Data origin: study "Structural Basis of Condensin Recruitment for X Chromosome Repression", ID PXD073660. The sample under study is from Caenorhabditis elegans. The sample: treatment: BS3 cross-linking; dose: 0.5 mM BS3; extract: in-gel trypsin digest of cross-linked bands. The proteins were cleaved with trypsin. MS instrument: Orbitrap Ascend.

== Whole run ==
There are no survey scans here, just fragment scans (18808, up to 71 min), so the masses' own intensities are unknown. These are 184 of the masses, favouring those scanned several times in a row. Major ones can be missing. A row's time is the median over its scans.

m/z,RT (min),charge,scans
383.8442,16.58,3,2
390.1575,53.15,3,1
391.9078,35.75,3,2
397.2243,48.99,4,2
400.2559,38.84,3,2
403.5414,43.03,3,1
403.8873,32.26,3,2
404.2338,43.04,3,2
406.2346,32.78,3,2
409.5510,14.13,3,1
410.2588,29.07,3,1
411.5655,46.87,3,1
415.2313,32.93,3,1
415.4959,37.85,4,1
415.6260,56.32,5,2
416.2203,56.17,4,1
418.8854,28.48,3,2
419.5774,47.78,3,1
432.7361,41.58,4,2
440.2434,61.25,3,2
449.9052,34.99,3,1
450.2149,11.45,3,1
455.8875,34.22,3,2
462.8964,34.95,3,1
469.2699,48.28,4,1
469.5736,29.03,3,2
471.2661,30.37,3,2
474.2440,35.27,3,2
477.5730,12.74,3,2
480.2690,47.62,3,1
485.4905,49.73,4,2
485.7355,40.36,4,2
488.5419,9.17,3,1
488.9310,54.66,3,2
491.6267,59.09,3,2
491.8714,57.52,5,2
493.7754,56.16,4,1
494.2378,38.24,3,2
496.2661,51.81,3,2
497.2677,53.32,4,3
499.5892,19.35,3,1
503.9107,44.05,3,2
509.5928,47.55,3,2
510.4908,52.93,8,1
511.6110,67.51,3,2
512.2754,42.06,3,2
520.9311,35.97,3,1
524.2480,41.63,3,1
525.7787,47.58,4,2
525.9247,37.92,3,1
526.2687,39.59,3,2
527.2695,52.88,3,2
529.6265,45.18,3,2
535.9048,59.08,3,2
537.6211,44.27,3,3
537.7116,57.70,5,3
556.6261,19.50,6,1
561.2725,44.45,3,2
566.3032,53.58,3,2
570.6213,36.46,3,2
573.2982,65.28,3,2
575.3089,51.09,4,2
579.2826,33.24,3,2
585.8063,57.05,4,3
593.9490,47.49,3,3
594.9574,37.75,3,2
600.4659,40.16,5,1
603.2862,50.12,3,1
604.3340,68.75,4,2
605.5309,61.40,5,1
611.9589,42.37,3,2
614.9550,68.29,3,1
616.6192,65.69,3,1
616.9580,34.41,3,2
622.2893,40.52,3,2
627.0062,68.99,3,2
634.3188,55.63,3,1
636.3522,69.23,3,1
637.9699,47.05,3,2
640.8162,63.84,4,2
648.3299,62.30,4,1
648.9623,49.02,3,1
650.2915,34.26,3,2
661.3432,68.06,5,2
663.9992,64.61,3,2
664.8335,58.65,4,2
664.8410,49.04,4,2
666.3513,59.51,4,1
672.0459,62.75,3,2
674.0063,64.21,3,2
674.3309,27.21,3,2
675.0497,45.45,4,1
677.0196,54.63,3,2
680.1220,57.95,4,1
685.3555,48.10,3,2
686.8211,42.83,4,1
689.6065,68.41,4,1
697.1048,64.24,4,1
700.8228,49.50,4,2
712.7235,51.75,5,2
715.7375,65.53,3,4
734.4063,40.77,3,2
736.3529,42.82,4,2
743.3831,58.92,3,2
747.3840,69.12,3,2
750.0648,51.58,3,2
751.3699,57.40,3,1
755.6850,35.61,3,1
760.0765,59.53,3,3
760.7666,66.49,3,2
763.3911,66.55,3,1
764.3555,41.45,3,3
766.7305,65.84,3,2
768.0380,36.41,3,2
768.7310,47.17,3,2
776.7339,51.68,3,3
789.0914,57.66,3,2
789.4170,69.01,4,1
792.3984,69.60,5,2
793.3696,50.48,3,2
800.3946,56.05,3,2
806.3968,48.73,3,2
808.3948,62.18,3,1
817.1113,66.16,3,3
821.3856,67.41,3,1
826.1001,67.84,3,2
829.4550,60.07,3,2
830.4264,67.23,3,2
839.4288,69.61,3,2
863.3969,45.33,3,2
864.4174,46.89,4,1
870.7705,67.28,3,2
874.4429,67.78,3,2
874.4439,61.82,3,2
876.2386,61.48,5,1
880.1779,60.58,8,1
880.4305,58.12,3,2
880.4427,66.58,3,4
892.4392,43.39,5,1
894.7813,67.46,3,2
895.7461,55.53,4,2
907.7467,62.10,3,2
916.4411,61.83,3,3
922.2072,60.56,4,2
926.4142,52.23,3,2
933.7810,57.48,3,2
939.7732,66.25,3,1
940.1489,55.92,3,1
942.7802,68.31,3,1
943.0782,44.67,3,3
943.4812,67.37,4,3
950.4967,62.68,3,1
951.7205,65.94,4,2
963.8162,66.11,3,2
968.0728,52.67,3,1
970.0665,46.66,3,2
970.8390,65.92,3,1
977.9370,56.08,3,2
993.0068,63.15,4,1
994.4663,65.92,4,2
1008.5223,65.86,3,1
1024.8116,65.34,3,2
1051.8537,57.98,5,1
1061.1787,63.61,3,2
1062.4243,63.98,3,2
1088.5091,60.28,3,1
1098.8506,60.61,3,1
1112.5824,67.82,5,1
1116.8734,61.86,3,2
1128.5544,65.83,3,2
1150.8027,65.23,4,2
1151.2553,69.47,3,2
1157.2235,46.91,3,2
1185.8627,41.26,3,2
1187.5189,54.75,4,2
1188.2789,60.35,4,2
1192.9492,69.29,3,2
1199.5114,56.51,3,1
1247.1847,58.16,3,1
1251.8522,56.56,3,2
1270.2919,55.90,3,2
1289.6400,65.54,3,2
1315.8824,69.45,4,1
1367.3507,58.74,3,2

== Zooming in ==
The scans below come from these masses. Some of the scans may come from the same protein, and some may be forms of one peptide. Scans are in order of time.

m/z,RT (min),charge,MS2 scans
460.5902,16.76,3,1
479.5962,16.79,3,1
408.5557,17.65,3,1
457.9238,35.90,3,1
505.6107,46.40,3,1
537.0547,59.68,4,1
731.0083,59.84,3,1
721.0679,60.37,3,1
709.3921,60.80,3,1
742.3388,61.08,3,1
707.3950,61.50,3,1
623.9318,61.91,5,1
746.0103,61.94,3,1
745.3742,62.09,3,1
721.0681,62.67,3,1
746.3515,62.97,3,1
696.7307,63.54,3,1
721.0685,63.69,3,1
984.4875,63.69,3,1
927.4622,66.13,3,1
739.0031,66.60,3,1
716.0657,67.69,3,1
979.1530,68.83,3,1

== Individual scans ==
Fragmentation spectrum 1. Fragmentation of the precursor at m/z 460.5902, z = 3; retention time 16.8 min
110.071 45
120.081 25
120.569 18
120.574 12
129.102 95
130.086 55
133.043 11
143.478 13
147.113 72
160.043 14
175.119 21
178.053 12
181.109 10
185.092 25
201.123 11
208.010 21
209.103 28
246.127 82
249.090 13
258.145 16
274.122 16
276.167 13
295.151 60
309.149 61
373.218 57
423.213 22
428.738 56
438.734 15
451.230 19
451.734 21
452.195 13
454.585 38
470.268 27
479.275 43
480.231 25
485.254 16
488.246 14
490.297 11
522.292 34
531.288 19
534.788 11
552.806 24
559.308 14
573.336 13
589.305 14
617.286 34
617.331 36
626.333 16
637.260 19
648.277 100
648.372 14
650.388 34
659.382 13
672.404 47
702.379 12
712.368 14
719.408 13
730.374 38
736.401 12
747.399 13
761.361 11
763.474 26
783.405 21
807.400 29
Ranked matches:
#1 RHEGHLKVFEK (confidence 99%)
Assigned peaks: imm. H 110.071, imm. F 120.081, y1-H2O 129.102, y1-NH3 130.086, y1 147.113, y2-H2O 258.145, b5++ 309.149, b3 423.213, precursor-H2O+++ 454.585, b8-H2O++ 470.268, b8++ 479.275, b4 480.231, y4 522.292, b9++ 552.806, b5 617.286, b10++ 617.331, y5 650.388, a6 702.379, b6-H2O 712.368, b6 730.374, y6 763.474

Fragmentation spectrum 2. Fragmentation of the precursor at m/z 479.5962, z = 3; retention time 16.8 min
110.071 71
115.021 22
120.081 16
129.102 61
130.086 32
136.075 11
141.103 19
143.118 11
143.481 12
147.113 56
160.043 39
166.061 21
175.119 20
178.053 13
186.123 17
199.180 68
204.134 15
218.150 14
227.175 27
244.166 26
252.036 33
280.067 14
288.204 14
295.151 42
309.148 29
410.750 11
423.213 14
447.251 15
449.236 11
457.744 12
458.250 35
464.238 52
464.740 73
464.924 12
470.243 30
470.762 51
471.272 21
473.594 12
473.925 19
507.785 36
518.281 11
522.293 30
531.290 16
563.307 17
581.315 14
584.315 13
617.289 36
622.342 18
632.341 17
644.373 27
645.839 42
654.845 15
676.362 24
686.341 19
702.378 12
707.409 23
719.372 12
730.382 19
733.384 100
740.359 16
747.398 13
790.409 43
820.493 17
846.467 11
Compared with scan 1, the neutral mass is about 57.02 Da heavier. The peaks in common include that scan's b3, b5, b5++, b6, y1 and y4. Shifted by that mass, divided by the ion's charge: that scan's b8++ to 507.785, b9++ to 581.315, b10++ to 645.839, y5 to 707.409, y6 to 820.493.
Ranked matches:
#1 RHEGHLK(+57.02)VFEK (confidence 90%)
Assigned peaks: imm. H 110.071, imm. F 120.081, y1-H2O 129.102, y1-NH3 130.086, y1 147.113, b5++ 309.148, y6++ 410.750, b3 423.213, b7++ 458.250, y7-NH3++ 470.762, precursor-H2O+++ 473.594, precursor-NH3+++ 473.925, b8++ 507.785, y4 522.293, y9-H2O++ 563.307, b9++ 581.315, b5 617.289, b10++ 645.839, a6 702.378, y5 707.409, b6 730.382, y6 820.493

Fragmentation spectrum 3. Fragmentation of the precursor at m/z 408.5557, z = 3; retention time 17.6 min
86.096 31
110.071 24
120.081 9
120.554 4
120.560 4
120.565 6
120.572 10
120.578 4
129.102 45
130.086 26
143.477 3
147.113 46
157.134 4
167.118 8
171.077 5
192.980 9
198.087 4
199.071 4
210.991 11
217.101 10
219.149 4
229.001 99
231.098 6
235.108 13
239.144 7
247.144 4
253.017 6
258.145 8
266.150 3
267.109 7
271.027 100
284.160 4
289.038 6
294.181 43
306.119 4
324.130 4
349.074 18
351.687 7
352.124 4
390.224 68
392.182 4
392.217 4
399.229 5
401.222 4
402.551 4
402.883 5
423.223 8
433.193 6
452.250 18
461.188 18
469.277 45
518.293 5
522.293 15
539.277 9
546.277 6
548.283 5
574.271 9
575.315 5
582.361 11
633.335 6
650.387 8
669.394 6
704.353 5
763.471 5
Compared with scan 1, this peptide measures about 156.10 Da lighter. The peaks in common include that scan's y1, y4, y5 and y6. Shifted by that mass, divided by the ion's charge: that scan's b3 to 267.109 (b2 here), b4 to 324.130 (b3 here), b5 to 461.188 (b4 here), b5++ to 231.098 (b4++ here), b6 to 574.271 (b5 here).
Ranked matches:
#1 HEGHLKVFEK (confidence 99%)
Assigned peaks: imm. L/I 86.096, imm. H 110.071, imm. F 120.081, y1-H2O 129.102, y1-NH3 130.086, y1 147.113, b4++ 231.098, y2-H2O 258.145, b2 267.109, b3-H2O 306.119, b3 324.130, b6++ 351.687, b7-H2O++ 392.217, b7++ 401.222, precursor-H2O+++ 402.551, precursor-NH3+++ 402.883, y3 423.223, a4 433.193, b4 461.188, y4 522.293, b9++ 539.277, a5 546.277, b5 574.271, y5 650.387, y6 763.471

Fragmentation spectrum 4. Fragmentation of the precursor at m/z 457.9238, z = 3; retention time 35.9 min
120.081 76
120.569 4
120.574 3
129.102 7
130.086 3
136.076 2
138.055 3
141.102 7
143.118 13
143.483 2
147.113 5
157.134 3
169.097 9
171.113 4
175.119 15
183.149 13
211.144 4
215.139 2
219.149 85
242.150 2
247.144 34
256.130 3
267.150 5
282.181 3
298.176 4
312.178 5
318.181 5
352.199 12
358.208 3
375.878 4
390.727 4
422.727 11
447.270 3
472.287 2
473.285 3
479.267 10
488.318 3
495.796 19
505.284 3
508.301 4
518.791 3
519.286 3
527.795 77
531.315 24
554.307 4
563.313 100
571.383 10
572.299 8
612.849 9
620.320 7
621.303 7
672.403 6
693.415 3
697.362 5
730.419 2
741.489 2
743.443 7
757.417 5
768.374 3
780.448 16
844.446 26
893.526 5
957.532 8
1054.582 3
Ranked matches:
#1 FVAPISK(+57.02)LM(+15.99)HR (confidence 75%)
#2 another sequence or form (confidence 25%)
Assigned peaks: imm. F 120.081, int(AP-CO) 141.102, int(VA-CO) 143.118, int(AP) 169.097, int(VA) 171.113, y1 175.119, int(PI-CO) 183.149, int(PI) 211.144, a2 219.149, b2 247.144, int(API) 282.181, int(PIS) 298.176, y2 312.178, b3 318.181, y8+++ 352.199, y9+++ 375.878, y6-CH4SO++ 390.727, y6++ 422.727, y7-CH4SO++ 447.270, y7++ 479.267, y8-CH4SO++ 495.796, y4-CH4SO 508.301, y8-H2O++ 518.791, y8-NH3++ 519.286, y8++ 527.795, y9-CH4SO++ 531.315, y9-H2O++ 554.307, y9++ 563.313, y4 572.299, y10++ 612.849, y5-CH4SO 693.415, y5 757.417, y6-CH4SO 780.448, y6 844.446, y7-CH4SO 893.526, y7 957.532, y8 1054.582

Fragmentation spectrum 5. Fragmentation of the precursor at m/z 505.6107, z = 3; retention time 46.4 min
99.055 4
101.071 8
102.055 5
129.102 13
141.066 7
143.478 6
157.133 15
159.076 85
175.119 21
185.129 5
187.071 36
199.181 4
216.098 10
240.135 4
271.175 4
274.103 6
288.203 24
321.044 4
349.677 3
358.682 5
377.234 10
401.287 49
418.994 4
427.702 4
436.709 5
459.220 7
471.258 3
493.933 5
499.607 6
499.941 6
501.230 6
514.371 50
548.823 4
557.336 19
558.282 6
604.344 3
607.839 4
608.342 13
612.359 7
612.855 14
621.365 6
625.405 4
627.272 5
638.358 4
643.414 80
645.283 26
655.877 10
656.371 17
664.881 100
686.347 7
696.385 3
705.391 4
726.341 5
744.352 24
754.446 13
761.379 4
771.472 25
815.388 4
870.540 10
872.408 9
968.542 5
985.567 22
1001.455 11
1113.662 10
Ranked matches:
#1 DASQKDVQELLLR (confidence 99%)
Assigned peaks: imm. Q 101.071, imm. E 102.055, a2 159.076, y1 175.119, b2 187.071, int(SQ) 216.098, y2-NH3 271.175, b3 274.103, y2 288.203, y6-H2O++ 377.234, y3 401.287, b8-H2O++ 427.702, b8++ 436.709, int(SQKD) 459.220, int(QKDV) 471.258, precursor-H2O+++ 499.607, precursor-H2O+++ 13C 499.941, b9++ 501.230, y4 514.371, y9-NH3++ 548.823, y9++ 557.336, y10-H2O++ 612.359, y10-NH3++ 612.855, y10++ 621.365, y5-H2O 625.405, b6-H2O 627.272, y5 643.414, b6 645.283, y11-H2O++ 655.877, y11-NH3++ 656.371, y11++ 664.881, b7-H2O 726.341, b7 744.352, y6-NH3 754.446, y6 771.472, y7 870.540, b8 872.408, y8-NH3 968.542, y8 985.567, b9 1001.455, y9 1113.662

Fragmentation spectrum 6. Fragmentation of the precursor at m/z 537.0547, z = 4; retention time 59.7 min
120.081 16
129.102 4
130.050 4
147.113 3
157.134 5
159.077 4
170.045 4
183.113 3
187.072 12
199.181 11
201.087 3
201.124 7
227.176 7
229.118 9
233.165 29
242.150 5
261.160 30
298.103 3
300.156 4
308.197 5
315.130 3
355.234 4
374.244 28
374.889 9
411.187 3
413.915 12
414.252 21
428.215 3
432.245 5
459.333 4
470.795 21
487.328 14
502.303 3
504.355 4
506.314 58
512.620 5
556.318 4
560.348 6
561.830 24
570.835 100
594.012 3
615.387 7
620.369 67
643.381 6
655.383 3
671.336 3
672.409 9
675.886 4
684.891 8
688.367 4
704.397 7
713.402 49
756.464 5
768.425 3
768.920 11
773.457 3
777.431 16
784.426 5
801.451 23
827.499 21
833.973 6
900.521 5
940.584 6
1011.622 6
Ranked matches: none found

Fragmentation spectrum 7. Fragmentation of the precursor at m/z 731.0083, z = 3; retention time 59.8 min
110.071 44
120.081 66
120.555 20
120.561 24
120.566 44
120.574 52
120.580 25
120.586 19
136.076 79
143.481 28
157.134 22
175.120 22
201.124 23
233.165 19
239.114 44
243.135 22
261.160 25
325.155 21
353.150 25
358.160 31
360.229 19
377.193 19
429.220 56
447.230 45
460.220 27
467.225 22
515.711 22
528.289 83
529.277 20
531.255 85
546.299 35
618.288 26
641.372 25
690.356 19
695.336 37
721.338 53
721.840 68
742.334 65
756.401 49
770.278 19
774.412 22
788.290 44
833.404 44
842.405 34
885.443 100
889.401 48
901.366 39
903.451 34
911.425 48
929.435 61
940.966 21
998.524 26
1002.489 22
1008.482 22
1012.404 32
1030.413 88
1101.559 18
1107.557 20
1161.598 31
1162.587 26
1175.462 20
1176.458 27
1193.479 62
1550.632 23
Ranked matches: none found

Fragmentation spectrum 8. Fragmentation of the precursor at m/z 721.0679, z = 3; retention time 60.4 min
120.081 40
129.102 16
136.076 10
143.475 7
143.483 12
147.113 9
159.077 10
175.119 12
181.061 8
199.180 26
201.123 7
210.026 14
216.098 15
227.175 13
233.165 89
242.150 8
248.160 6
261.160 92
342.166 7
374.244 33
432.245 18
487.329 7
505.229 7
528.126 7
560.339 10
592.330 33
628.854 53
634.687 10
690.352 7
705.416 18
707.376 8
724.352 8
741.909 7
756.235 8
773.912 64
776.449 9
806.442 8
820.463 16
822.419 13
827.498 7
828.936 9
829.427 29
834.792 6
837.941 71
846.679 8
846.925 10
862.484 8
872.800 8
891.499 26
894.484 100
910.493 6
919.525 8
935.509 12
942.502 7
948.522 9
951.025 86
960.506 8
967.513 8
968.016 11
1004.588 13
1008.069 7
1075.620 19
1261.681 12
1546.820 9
Ranked matches:
#1 FLILQGEVE(+57.02)AIALM(+15.99)KPTSK (confidence 85%)
#2 another sequence or form (confidence 15%)
Assigned peaks: imm. F 120.081, y1-H2O 129.102, y1 147.113, int(LI-CO) 199.180, int(LI) 227.175, a2 233.165, int(LQ) 242.150, b2 261.160, b3 374.244, y4 432.245, b4 487.329, y5 560.339, y6-NH3 690.352, y6 707.376, y14-CH4SO++ 741.909, y14++ 773.912, y7 820.463, y8-CH4SO 827.498, y15-H2O++ 828.936, y15-NH3++ 829.427, y15++ 837.941, y16-CH4SO++ 862.484, y8 891.499, y16++ 894.484, y17++ 951.025, y9 1004.588, y10 1075.620, y11 1261.681, y14 1546.820

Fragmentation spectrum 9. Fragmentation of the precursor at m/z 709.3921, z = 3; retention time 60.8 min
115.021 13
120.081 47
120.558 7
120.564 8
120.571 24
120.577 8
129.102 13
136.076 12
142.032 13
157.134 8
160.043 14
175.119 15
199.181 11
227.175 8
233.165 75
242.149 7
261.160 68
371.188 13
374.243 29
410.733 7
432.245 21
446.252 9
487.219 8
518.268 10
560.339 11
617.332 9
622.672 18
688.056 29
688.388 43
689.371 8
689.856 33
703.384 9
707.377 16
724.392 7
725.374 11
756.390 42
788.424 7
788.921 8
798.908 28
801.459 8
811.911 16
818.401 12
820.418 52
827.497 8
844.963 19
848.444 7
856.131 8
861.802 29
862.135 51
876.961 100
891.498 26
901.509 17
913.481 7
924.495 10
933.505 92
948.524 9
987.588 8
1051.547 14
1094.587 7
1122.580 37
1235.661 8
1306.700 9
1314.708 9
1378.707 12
Compared with scan 8, this peptide measures about 35.03 Da lighter. The peaks in common include that scan's b2, b3, y4, y5, y6 and y8. Moved by the same mass, divided by the ion's charge: that scan's y14++ to 756.390, y15++ to 820.418, y16++ to 876.961, y17++ to 933.505.
Ranked matches:
#1 FLILQGEVEAIALM(+15.99)KPTSK + a sodium ion in place of a proton (+21.982 Da) (site open) (confidence 90%)
Assigned peaks: imm. F 120.081, y1-H2O 129.102, int(LI-CO) 199.181, int(LI) 227.175, a2 233.165, int(LQ) 242.149, b2 261.160, b3 374.243, y7++ 410.733, y4 432.245, y8++ 446.252, y5 560.339, y17+++ 622.672, precursor-CH4SO+++ 688.056, precursor-CH4SO+++ 13C 688.388, y6-H2O 689.371, precursor-H2O+++ 703.384, y6 707.377, y14-CH4SO++ 724.392, y14++ 756.390, y15-CH4SO++ 788.424, y15-CH4SO++ 13C 788.921, y15-NH3++ 811.911, y15++ 820.418, y8-CH4SO 827.497, y16-CH4SO++ 844.963, y16++ 876.961, y8 891.498, y17-CH4SO++ 901.509, y17-H2O++ 924.495, y17++ 933.505, b9 1051.547, a10 1094.587, b10 1122.580, b11 1235.661, b12 1306.700

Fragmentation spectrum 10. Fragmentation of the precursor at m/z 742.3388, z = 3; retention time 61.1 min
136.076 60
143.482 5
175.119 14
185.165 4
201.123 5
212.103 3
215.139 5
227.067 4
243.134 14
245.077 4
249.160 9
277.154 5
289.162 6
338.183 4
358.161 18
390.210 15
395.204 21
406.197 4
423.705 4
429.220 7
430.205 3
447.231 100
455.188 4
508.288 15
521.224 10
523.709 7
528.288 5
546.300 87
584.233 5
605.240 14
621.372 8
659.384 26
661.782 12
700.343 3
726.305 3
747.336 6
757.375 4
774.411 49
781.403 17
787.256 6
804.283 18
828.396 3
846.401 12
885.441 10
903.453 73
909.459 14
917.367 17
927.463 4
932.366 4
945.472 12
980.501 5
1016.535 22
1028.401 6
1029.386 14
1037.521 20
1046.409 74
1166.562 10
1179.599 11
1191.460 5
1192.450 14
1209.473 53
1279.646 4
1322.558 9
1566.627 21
Ranked matches:
#1 NPNEEGM(+31.99)LEYIEDIVGTNR (confidence 85%)
#2 another sequence or form (confidence 15%)
Assigned peaks: imm. Y 136.076, y1 175.119, b2 212.103, int(LE-CO) 215.139, int(ED-H2O) 227.067, int(LE) 243.134, int(ED) 245.077, int(YI-CO) 249.160, int(YI) 277.154, y2 289.162, int(IED) 358.161, y3 390.210, int(LEY) 406.197, y4-H2O 429.220, y4-NH3 430.205, y4 447.231, b4 455.188, int(YIED) 521.224, y5-H2O 528.288, y5 546.300, b5 584.233, y6 659.384, y7 774.411, b7-NH3 787.256, b7 804.283, y8-H2O 885.441, y8 903.453, b8 917.367, y9 1016.535, b9-H2O 1028.401, b9-NH3 1029.386, b9 1046.409, y10 1179.599, b10-H2O 1191.460, b10-NH3 1192.450, b10 1209.473, b11 1322.558, b13 1566.627

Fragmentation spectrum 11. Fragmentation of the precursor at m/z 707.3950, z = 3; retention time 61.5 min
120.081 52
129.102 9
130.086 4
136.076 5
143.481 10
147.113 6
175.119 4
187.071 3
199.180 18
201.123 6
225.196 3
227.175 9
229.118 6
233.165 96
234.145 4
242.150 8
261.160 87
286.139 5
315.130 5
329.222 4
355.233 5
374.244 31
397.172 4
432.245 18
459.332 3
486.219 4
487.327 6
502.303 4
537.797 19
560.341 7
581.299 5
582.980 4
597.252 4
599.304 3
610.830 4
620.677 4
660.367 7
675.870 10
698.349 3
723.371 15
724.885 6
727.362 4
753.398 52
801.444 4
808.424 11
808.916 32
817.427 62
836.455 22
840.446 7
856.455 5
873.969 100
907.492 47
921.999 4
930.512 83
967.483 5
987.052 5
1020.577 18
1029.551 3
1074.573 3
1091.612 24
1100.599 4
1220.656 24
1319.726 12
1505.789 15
Compared with scan 8, this peptide measures about 41.02 Da lighter. Shared peaks include that scan's b2, b3, b4, y1, y4 and y5. Shifted by that mass, divided by the ion's charge: scan 8's y11 to 1220.656, y14 to 1505.789, y14++ to 753.398, y15++ to 817.427, y16++ to 873.969.
Ranked matches:
#1 FLILQGEVEAIALM(+31.99)KPTSK (confidence 90%)
Assigned peaks: imm. F 120.081, y1-H2O 129.102, y1-NH3 130.086, y1 147.113, int(GE) 187.071, int(LI-CO) 199.180, int(EV-CO) 201.123, int(LI) 227.175, int(EV) 229.118, a2 233.165, y2 234.145, int(LQ) 242.150, b2 261.160, int(GEV) 286.139, int(QGE) 315.130, int(ILQ) 355.233, b3 374.244, y4 432.245, a4 459.332, b4 487.327, y10-NH3++ 537.797, y5 560.341, y16+++ 582.980, y11++ 610.830, y17+++ 620.677, y12++ 660.367, y6 723.371, y13++ 724.885, y14++ 753.398, b7 801.444, y15-H2O++ 808.424, y15-NH3++ 808.916, y15++ 817.427, y7 836.455, y16++ 873.969, y8 907.492, y17-NH3++ 921.999, y17++ 930.512, y18++ 987.052, y9 1020.577, y10 1091.612, b10 1100.599, y11 1220.656, y12 1319.726, y14 1505.789

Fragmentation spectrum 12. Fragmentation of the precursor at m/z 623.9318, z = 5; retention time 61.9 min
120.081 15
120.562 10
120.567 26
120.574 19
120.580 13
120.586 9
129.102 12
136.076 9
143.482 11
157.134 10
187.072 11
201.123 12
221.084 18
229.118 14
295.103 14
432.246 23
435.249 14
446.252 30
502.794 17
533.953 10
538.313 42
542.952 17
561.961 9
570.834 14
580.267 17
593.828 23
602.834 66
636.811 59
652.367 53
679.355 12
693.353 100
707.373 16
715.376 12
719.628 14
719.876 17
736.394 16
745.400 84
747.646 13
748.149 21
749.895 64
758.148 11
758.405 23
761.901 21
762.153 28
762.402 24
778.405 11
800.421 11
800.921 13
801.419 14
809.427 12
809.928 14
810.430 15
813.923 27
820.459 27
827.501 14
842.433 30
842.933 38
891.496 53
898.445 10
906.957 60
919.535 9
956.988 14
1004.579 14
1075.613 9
Against scan 8, this peptide measures about 954.44 Da heavier. Recurring here: that scan's y4, y6, y7, y8, y9 and y10.
Ranked matches:
#1 AGIDM(+15.99)THNRFLILQGEVEAIALM(+15.99)KPTSK (confidence 99%)
Assigned peaks: imm. F 120.081, y1-H2O 129.102, int(GE) 187.072, int(ID-CO) 201.123, int(ID) 229.118, y4 432.246, y12+++ 435.249, y8++ 446.252, y9++ 502.794, y10++ 538.313, b14+++ 542.952, b15+++ 561.961, y11-CH4SO++ 570.834, b10++ 580.267, y11-H2O++ 593.828, y11++ 602.834, b11++ 636.811, y12++ 652.367, b12++ 693.353, y6 707.373, y14-H2O++ 736.394, y14++ 745.400, b13++ 749.895, y15-H2O++ 800.421, y15-NH3++ 800.921, y15-NH3++ 13C 801.419, y15++ 809.427, y15++ 13C 809.928, y15++ 13C2 810.430, b14++ 813.923, y7 820.459, y8-CH4SO 827.501, b15++ 842.433, b15++ 13C 842.933, y8 891.496, b16-NH3++ 898.445, b16++ 906.957, y9 1004.579, y10 1075.613

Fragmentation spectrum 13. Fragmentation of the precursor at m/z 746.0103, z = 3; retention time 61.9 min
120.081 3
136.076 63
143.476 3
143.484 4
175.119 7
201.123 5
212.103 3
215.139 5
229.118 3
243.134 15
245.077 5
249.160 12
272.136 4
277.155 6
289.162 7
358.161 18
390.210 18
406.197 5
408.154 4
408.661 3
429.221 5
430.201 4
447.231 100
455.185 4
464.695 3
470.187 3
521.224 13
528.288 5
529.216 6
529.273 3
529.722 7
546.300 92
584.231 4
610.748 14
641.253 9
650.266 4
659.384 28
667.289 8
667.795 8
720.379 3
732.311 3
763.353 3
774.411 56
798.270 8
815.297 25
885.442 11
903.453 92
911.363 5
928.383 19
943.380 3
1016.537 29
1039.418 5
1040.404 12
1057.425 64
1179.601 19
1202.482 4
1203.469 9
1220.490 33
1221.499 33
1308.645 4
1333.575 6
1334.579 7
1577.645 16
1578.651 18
Ranked matches: not identified

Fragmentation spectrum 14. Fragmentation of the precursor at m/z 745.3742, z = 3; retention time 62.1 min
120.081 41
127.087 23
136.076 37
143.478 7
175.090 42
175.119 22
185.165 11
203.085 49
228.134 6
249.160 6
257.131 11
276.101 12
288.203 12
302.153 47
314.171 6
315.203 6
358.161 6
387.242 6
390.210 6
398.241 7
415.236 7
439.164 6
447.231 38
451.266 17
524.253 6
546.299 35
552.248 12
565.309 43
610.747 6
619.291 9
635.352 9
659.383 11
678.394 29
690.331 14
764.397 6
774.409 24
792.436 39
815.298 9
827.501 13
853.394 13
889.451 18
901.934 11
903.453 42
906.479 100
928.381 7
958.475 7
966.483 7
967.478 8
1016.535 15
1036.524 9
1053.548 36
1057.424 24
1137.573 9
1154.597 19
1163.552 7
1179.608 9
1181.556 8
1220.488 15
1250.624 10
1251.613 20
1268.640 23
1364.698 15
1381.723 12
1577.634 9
Ranked matches:
#1 AMVIGM(+15.99)AYLNTFNNLNYLR (confidence 99%)
Assigned peaks: imm. F 120.081, imm. Y 136.076, a2 175.090, y1 175.119, b2 203.085, int(LN) 228.134, int(GM(+15.99)A) 276.101, y2 288.203, b3 302.153, a4 387.242, b4 415.236, int(GM(+15.99)AY) 439.164, y3 451.266, y4 565.309, b6 619.291, y5 678.394, b7 690.331, y6 792.436, b8 853.394, y7-NH3 889.451, y15-NH3++ 901.934, y7 906.479, y16-NH3++ 958.475, b9 966.483, b9 13C 967.478, y8-NH3 1036.524, y8 1053.548, y9-NH3 1137.573, y9 1154.597, b11-H2O 1163.552, y10-H2O 1250.624, y10-NH3 1251.613, y10 1268.640, y11-NH3 1364.698, y11 1381.723

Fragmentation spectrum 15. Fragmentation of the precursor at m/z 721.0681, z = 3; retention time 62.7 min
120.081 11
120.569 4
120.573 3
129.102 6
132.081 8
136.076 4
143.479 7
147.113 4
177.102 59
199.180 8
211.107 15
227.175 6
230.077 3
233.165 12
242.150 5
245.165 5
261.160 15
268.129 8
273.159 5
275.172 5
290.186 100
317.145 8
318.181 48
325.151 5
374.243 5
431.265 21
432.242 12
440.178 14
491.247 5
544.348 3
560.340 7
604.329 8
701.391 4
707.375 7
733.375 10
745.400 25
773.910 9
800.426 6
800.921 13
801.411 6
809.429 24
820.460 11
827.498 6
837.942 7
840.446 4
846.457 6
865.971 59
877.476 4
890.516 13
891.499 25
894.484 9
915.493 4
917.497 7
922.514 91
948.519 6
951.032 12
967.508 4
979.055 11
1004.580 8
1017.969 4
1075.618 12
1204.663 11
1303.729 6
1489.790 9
Same precursor as scan 8, but 2 min later. A modification may sit on another residue here, which would move the fragments between the two sites. Recurring here: that scan's y1, y4, y5, y6, y7, y8, y9 and y10.
Ranked matches:
#1 (+57.02)-FLILQGEVEAIALM(+15.99)KPTSK (confidence 80%)
#2 another sequence or form (confidence 20%)
Assigned peaks: imm. F 120.081, y1-H2O 129.102, y1 147.113, a1 177.102, int(LI-CO) 199.180, int(LI) 227.175, int(LQ) 242.150, a2 290.186, b2 318.181, b3 431.265, y4 432.242, b4 544.348, y5 560.340, y6 707.375, y14++ 745.400, y15-H2O++ 800.426, y15-NH3++ 800.921, y15++ 809.429, y7 820.460, y8-CH4SO 827.498, y16++ 865.971, y17-CH4SO++ 890.516, y8 891.499, y17++ 922.514, y18++ 979.055, y9 1004.580, y10 1075.618, y11 1204.663, y12 1303.729, y14 1489.790

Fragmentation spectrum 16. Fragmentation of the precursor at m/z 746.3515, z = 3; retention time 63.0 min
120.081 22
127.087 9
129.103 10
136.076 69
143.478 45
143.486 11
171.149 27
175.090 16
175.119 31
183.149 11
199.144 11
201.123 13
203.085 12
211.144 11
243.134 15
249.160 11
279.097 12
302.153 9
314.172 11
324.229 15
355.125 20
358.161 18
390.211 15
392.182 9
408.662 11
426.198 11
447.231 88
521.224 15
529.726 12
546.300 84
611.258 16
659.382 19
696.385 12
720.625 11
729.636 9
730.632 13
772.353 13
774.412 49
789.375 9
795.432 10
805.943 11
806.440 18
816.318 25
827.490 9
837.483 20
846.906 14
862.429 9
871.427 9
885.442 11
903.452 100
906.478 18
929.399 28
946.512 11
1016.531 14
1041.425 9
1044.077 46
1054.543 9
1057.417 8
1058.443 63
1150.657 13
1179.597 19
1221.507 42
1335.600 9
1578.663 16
Compared with scan 10, the neutral mass is about 12.04 Da heavier. Shared peaks include that scan's y3, y4, y5, y6, y7, y8, y9 and y10. Moved by the same mass: that scan's b7 to 816.318, b8 to 929.399, b9 to 1058.443, b10 to 1221.507, b13 to 1578.663.
Ranked matches:
#1 (+28.03)-NPNEEGM(+15.99)LEYIEDIVGTNR (confidence 90%)
Assigned peaks: imm. Y 136.076, y1 175.119, int(LE) 243.134, int(IED) 358.161, y3 390.211, y4 447.231, int(YIED) 521.224, y5 546.300, y6 659.382, y7 774.412, b7 816.318, y8-H2O 885.442, y8 903.452, b8 929.399, y9 1016.531, b9-NH3 1041.425, b9 1058.443, y10 1179.597, b10 1221.507, b13 1578.663

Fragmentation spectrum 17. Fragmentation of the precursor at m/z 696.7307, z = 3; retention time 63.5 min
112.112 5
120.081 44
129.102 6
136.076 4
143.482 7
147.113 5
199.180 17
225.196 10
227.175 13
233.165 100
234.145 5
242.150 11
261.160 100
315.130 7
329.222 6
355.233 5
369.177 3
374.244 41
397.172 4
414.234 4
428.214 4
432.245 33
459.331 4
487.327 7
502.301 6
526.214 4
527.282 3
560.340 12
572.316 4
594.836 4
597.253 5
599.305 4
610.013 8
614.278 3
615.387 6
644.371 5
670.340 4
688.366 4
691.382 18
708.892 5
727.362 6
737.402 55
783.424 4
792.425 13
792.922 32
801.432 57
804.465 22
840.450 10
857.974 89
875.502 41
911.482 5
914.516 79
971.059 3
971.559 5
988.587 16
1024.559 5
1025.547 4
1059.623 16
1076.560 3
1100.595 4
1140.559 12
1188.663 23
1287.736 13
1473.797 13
Compared with scan 11, the neutral mass is about 31.99 Da lighter. Recurring here: that scan's b2, b3, b4, b10, y1, y2, y4 and y5. Moved by the same mass: scan 11's y6 to 691.382, y7 to 804.465, y8 to 875.502, y9 to 988.587, y10 to 1059.623.
Ranked matches:
#1 FLILQGEVEAIALMKPTSK (confidence 99%)
Assigned peaks: imm. F 120.081, y1-H2O 129.102, y1 147.113, int(LI-CO) 199.180, int(LI) 227.175, a2 233.165, y2 234.145, int(LQ) 242.150, b2 261.160, int(QGE) 315.130, int(ILQ) 355.233, b3 374.244, y4-H2O 414.234, int(LQGE) 428.214, y4 432.245, a4 459.331, b4 487.327, y5 560.340, y16+++ 572.316, y11++ 594.836, y17+++ 610.013, b5 615.387, y12++ 644.371, y6 691.382, y13++ 708.892, y14++ 737.402, y15-H2O++ 792.425, y15-NH3++ 792.922, y15++ 801.432, y7 804.465, y16++ 857.974, y8 875.502, y17++ 914.516, y18++ 971.059, y18++ 13C 971.559, y9 988.587, y10 1059.623, b10 1100.595, y11 1188.663, y12 1287.736, y14 1473.797

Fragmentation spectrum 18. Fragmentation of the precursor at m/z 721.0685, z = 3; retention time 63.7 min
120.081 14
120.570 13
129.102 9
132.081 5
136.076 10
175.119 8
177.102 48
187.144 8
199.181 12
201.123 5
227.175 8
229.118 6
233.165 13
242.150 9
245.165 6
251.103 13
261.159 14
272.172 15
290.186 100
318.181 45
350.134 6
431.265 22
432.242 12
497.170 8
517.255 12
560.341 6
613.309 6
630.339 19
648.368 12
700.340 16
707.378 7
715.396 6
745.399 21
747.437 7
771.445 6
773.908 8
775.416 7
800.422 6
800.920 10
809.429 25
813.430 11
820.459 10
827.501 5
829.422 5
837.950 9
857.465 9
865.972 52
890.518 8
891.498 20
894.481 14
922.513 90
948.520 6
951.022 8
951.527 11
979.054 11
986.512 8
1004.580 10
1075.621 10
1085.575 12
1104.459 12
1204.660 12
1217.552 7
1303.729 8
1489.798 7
Ranked matches: unassigned

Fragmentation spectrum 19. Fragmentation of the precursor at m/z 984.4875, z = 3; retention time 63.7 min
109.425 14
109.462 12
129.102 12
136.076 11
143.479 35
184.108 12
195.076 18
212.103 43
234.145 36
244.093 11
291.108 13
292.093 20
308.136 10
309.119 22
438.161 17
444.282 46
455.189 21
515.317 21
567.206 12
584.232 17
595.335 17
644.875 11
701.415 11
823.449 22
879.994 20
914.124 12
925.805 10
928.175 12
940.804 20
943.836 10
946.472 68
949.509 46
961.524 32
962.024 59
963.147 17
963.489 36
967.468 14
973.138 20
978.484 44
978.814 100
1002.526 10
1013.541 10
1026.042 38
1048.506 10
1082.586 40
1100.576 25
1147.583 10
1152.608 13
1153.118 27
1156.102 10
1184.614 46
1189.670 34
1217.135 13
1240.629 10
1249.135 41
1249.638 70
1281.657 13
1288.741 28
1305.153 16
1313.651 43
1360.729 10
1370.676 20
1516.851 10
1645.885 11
Compared with scan 10, the neutral mass is about 726.45 Da heavier. Recurring here: scan 10's b2, b4 and b5.
Ranked matches:
#1 NPNEEGM(+15.99)LEYIEDIVGTNRFVAPISK (confidence 99%)
Assigned peaks: y1-H2O 129.102, imm. Y 136.076, a2 184.108, b2-NH3 195.076, b2 212.103, y2 234.145, int(NE) 244.093, b3-H2O 308.136, b3-NH3 309.119, b4-NH3 438.161, y4 444.282, b4 455.189, y5 515.317, b5-NH3 567.206, b5 584.232, y11++ 595.335, y12++ 644.875, y13++ 701.415, y15++ 823.449, y16++ 879.994, y24+++ 914.124, y25+++ 946.472, y17++ 961.524, y17++ 13C 962.024, precursor-H2O+++ 978.484, precursor-NH3+++ 978.814, y18++ 1026.042, y19++ 1082.586, y20-NH3++ 1147.583, y21-CH4SO++ 1152.608, y21-CH4SO++ 13C 1153.118, y20++ 1156.102, y21++ 1184.614, y11 1189.670, y22-CH4SO++ 1217.135, y22-NH3++ 1240.629, y22++ 1249.135, y22++ 13C 1249.638, y23-CH4SO++ 1281.657, y12 1288.741, y23-NH3++ 1305.153, y23++ 1313.651, y24++ 1370.676, y14 1516.851, y15 1645.885

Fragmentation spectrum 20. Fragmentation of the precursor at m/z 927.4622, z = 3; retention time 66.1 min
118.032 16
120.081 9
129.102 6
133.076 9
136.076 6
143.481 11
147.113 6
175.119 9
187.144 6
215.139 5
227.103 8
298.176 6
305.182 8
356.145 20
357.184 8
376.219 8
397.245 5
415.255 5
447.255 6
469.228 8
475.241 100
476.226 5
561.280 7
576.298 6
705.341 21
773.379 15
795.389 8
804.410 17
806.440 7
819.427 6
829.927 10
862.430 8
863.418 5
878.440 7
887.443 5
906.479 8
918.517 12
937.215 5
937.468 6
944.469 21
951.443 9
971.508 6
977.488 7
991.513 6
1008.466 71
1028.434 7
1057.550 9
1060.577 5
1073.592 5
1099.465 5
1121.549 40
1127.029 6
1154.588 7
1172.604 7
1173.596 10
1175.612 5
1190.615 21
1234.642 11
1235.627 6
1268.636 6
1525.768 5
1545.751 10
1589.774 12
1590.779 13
Ranked matches: none found

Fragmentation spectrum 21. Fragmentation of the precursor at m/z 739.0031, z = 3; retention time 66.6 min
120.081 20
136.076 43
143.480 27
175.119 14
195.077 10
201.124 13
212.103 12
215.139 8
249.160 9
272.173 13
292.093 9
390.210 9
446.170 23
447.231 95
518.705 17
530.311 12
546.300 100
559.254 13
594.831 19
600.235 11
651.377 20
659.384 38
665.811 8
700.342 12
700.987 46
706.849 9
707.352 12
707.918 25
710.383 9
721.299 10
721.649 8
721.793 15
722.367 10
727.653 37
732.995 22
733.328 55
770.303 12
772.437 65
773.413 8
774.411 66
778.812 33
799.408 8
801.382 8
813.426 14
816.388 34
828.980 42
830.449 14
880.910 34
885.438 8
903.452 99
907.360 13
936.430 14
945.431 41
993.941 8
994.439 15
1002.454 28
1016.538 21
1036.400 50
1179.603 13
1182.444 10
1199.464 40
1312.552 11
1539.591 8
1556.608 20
Compared with scan 10, this peptide measures about 10.01 Da lighter. Recurring here: that scan's y3, y4, y5, y6, y7, y8, y9 and y10. Shifted by that mass: scan 10's b9 to 1036.400, b10 to 1199.464, b11 to 1312.552, b13 to 1556.608.
Ranked matches:
#1 NPNEEGMLEYIEDIVGTNR + a sodium ion in place of a proton (+21.982 Da) (site open) (confidence 90%)
Assigned peaks: imm. Y 136.076, y1 175.119, b2-NH3 195.077, b2 212.103, y3 390.210, y4 447.231, y5 546.300, y6 659.384, y11++ 665.811, y18+++ 700.987, precursor-H2O+++ 732.995, precursor-NH3+++ 733.328, y7 774.411, y14++ 816.388, y15++ 880.910, y8-H2O 885.438, y8 903.452, y16-H2O++ 936.430, y16++ 945.431, y17-NH3++ 993.941, y17-NH3++ 13C 994.439, y17++ 1002.454, y9 1016.538, b9 1036.400, y10 1179.603, b10-NH3 1182.444, b10 1199.464, b11 1312.552, b13-NH3 1539.591, b13 1556.608

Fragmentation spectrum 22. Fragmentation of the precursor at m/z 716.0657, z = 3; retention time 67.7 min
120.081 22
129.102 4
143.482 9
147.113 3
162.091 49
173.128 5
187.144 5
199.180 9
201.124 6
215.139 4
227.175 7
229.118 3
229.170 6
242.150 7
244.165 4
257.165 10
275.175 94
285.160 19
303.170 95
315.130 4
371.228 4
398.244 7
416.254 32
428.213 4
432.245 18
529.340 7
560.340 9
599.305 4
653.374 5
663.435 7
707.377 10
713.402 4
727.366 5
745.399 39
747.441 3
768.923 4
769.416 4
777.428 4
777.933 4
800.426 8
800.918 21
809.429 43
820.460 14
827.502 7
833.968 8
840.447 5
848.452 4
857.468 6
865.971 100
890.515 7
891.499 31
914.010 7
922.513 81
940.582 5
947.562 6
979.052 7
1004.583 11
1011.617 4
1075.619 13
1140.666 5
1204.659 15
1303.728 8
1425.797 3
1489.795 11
Relative to scan 8, the neutral mass is about 15.01 Da lighter. Recurring here: scan 8's y1, y4, y5, y6, y7, y8, y9 and y10.
Ranked matches:
#1 (+42.01)-FLILQGEVEAIALM(+15.99)KPTSK (confidence 75%)
#2 another sequence or form (confidence 25%)
Assigned peaks: imm. F 120.081, y1-H2O 129.102, y1 147.113, a1 162.091, int(LI-CO) 199.180, int(EV-CO) 201.124, int(LI) 227.175, int(EV) 229.118, int(LQ) 242.150, a2 275.175, b2-H2O 285.160, b2 303.170, int(QGE) 315.130, b3-H2O 398.244, b3 416.254, int(LQGE) 428.213, y4 432.245, b4 529.340, y5 560.340, y6 707.377, y14-CH4SO++ 713.402, y14++ 745.399, y15-CH4SO++ 777.428, y15-CH4SO++ 13C 777.933, y15-H2O++ 800.426, y15-NH3++ 800.918, y15++ 809.429, y7 820.460, y8-CH4SO 827.502, y16-CH4SO++ 833.968, y16++ 865.971, y17-CH4SO++ 890.515, y8 891.499, y17++ 922.513, y9-CH4SO 940.582, y18++ 979.052, y9 1004.583, y10-CH4SO 1011.617, y10 1075.619, y11-CH4SO 1140.666, y11 1204.659, y12 1303.728, y14-CH4SO 1425.797, y14 1489.795

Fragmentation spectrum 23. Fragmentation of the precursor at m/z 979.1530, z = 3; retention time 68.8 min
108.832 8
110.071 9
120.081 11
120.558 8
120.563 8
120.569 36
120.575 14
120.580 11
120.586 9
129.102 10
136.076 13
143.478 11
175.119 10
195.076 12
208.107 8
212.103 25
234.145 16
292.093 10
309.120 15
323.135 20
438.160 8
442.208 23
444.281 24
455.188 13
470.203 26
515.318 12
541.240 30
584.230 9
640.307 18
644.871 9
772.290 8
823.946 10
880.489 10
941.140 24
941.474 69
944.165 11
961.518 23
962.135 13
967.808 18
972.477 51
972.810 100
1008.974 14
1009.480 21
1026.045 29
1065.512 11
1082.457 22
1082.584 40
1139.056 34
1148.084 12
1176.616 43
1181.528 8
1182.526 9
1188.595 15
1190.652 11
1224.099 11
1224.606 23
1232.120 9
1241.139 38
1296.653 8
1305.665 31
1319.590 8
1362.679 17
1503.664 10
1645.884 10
Compared with scan 19, this peptide measures about 16.00 Da lighter. Shared peaks include scan 19's y2, y4, y5, y12++, y15, y17++, y18++ and y19++. Moved by the same mass, divided by the ion's charge: scan 19's y21++ to 1176.616, y22++ to 1241.139, y23++ to 1305.665, y24++ to 1362.679, y25+++ to 941.140.
Ranked matches:
#1 NPNEEGMLEYIEDIVGTNRFVAPISK (confidence 99%)
Assigned peaks: imm. F 120.081, y1-H2O 129.102, imm. Y 136.076, b2-NH3 195.076, b2 212.103, y2 234.145, b3-NH3 309.120, b4-NH3 438.160, y4 444.281, b4 455.188, y5 515.318, b5 584.230, y12++ 644.871, b7 772.290, y25+++ 941.140, y25+++ 13C 941.474, y17++ 961.518, y18++ 1026.045, y19++ 1082.584, y21++ 1176.616, y22-H2O++ 1232.120, y22++ 1241.139, y23-H2O++ 1296.653, y23++ 1305.665, y24++ 1362.679, y15 1645.884

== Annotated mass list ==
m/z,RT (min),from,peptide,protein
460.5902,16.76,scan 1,RHEGHLKVFEK,dpy-27
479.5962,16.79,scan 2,RHEGHLK(+57.02)VFEK,dpy-27
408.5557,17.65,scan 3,HEGHLKVFEK,dpy-27
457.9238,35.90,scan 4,FVAPISK(+57.02)LM(+15.99)HR (uncertain),"dpy-27, if the peptide is right"
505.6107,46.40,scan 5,DASQKDVQELLLR,dpy-27
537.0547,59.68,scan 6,unassigned,-
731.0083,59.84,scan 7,unassigned,-
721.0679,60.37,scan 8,FLILQGEVE(+57.02)AIALM(+15.99)KPTSK,dpy-27
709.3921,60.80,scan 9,"FLILQGEVEAIALM(+15.99)KPTSK, carrying a sodium ion in place of a proton (+21.982 Da) at an undetermined site",dpy-27
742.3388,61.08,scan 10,NPNEEGM(+31.99)LEYIEDIVGTNR,dpy-27
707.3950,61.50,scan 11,FLILQGEVEAIALM(+31.99)KPTSK,dpy-27
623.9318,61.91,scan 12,AGIDM(+15.99)THNRFLILQGEVEAIALM(+15.99)KPTSK,dpy-27
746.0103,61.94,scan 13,unassigned,-
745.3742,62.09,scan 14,AMVIGM(+15.99)AYLNTFNNLNYLR,dpy-27
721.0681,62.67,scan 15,(+57.02)-FLILQGEVEAIALM(+15.99)KPTSK (uncertain),"dpy-27, if the peptide is right"
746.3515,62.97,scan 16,(+28.03)-NPNEEGM(+15.99)LEYIEDIVGTNR,dpy-27
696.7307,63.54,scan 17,FLILQGEVEAIALMKPTSK,dpy-27
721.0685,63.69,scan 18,unassigned,-
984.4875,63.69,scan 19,NPNEEGM(+15.99)LEYIEDIVGTNRFVAPISK,dpy-27
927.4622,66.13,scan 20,unassigned,-
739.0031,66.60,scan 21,"NPNEEGMLEYIEDIVGTNR and a sodium ion in place of a proton (+21.982 Da), position not fixed by the fragments",dpy-27
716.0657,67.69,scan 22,(+42.01)-FLILQGEVEAIALM(+15.99)KPTSK (uncertain),"dpy-27, if the peptide is right"
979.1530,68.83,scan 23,NPNEEGMLEYIEDIVGTNRFVAPISK,dpy-27

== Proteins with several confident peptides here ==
- Scans 1, 2, 3, 5, 8, 9, 10, 11, 12, 14, 16, 17, 19, 21 and 23: 8 peptides of Chromosome condensation protein dpy-27 (dpy-27, P48996). These scans cover residues 212-278 and 299-328 of its 1469 residues. Scans 4, 15 and 22 may belong here too.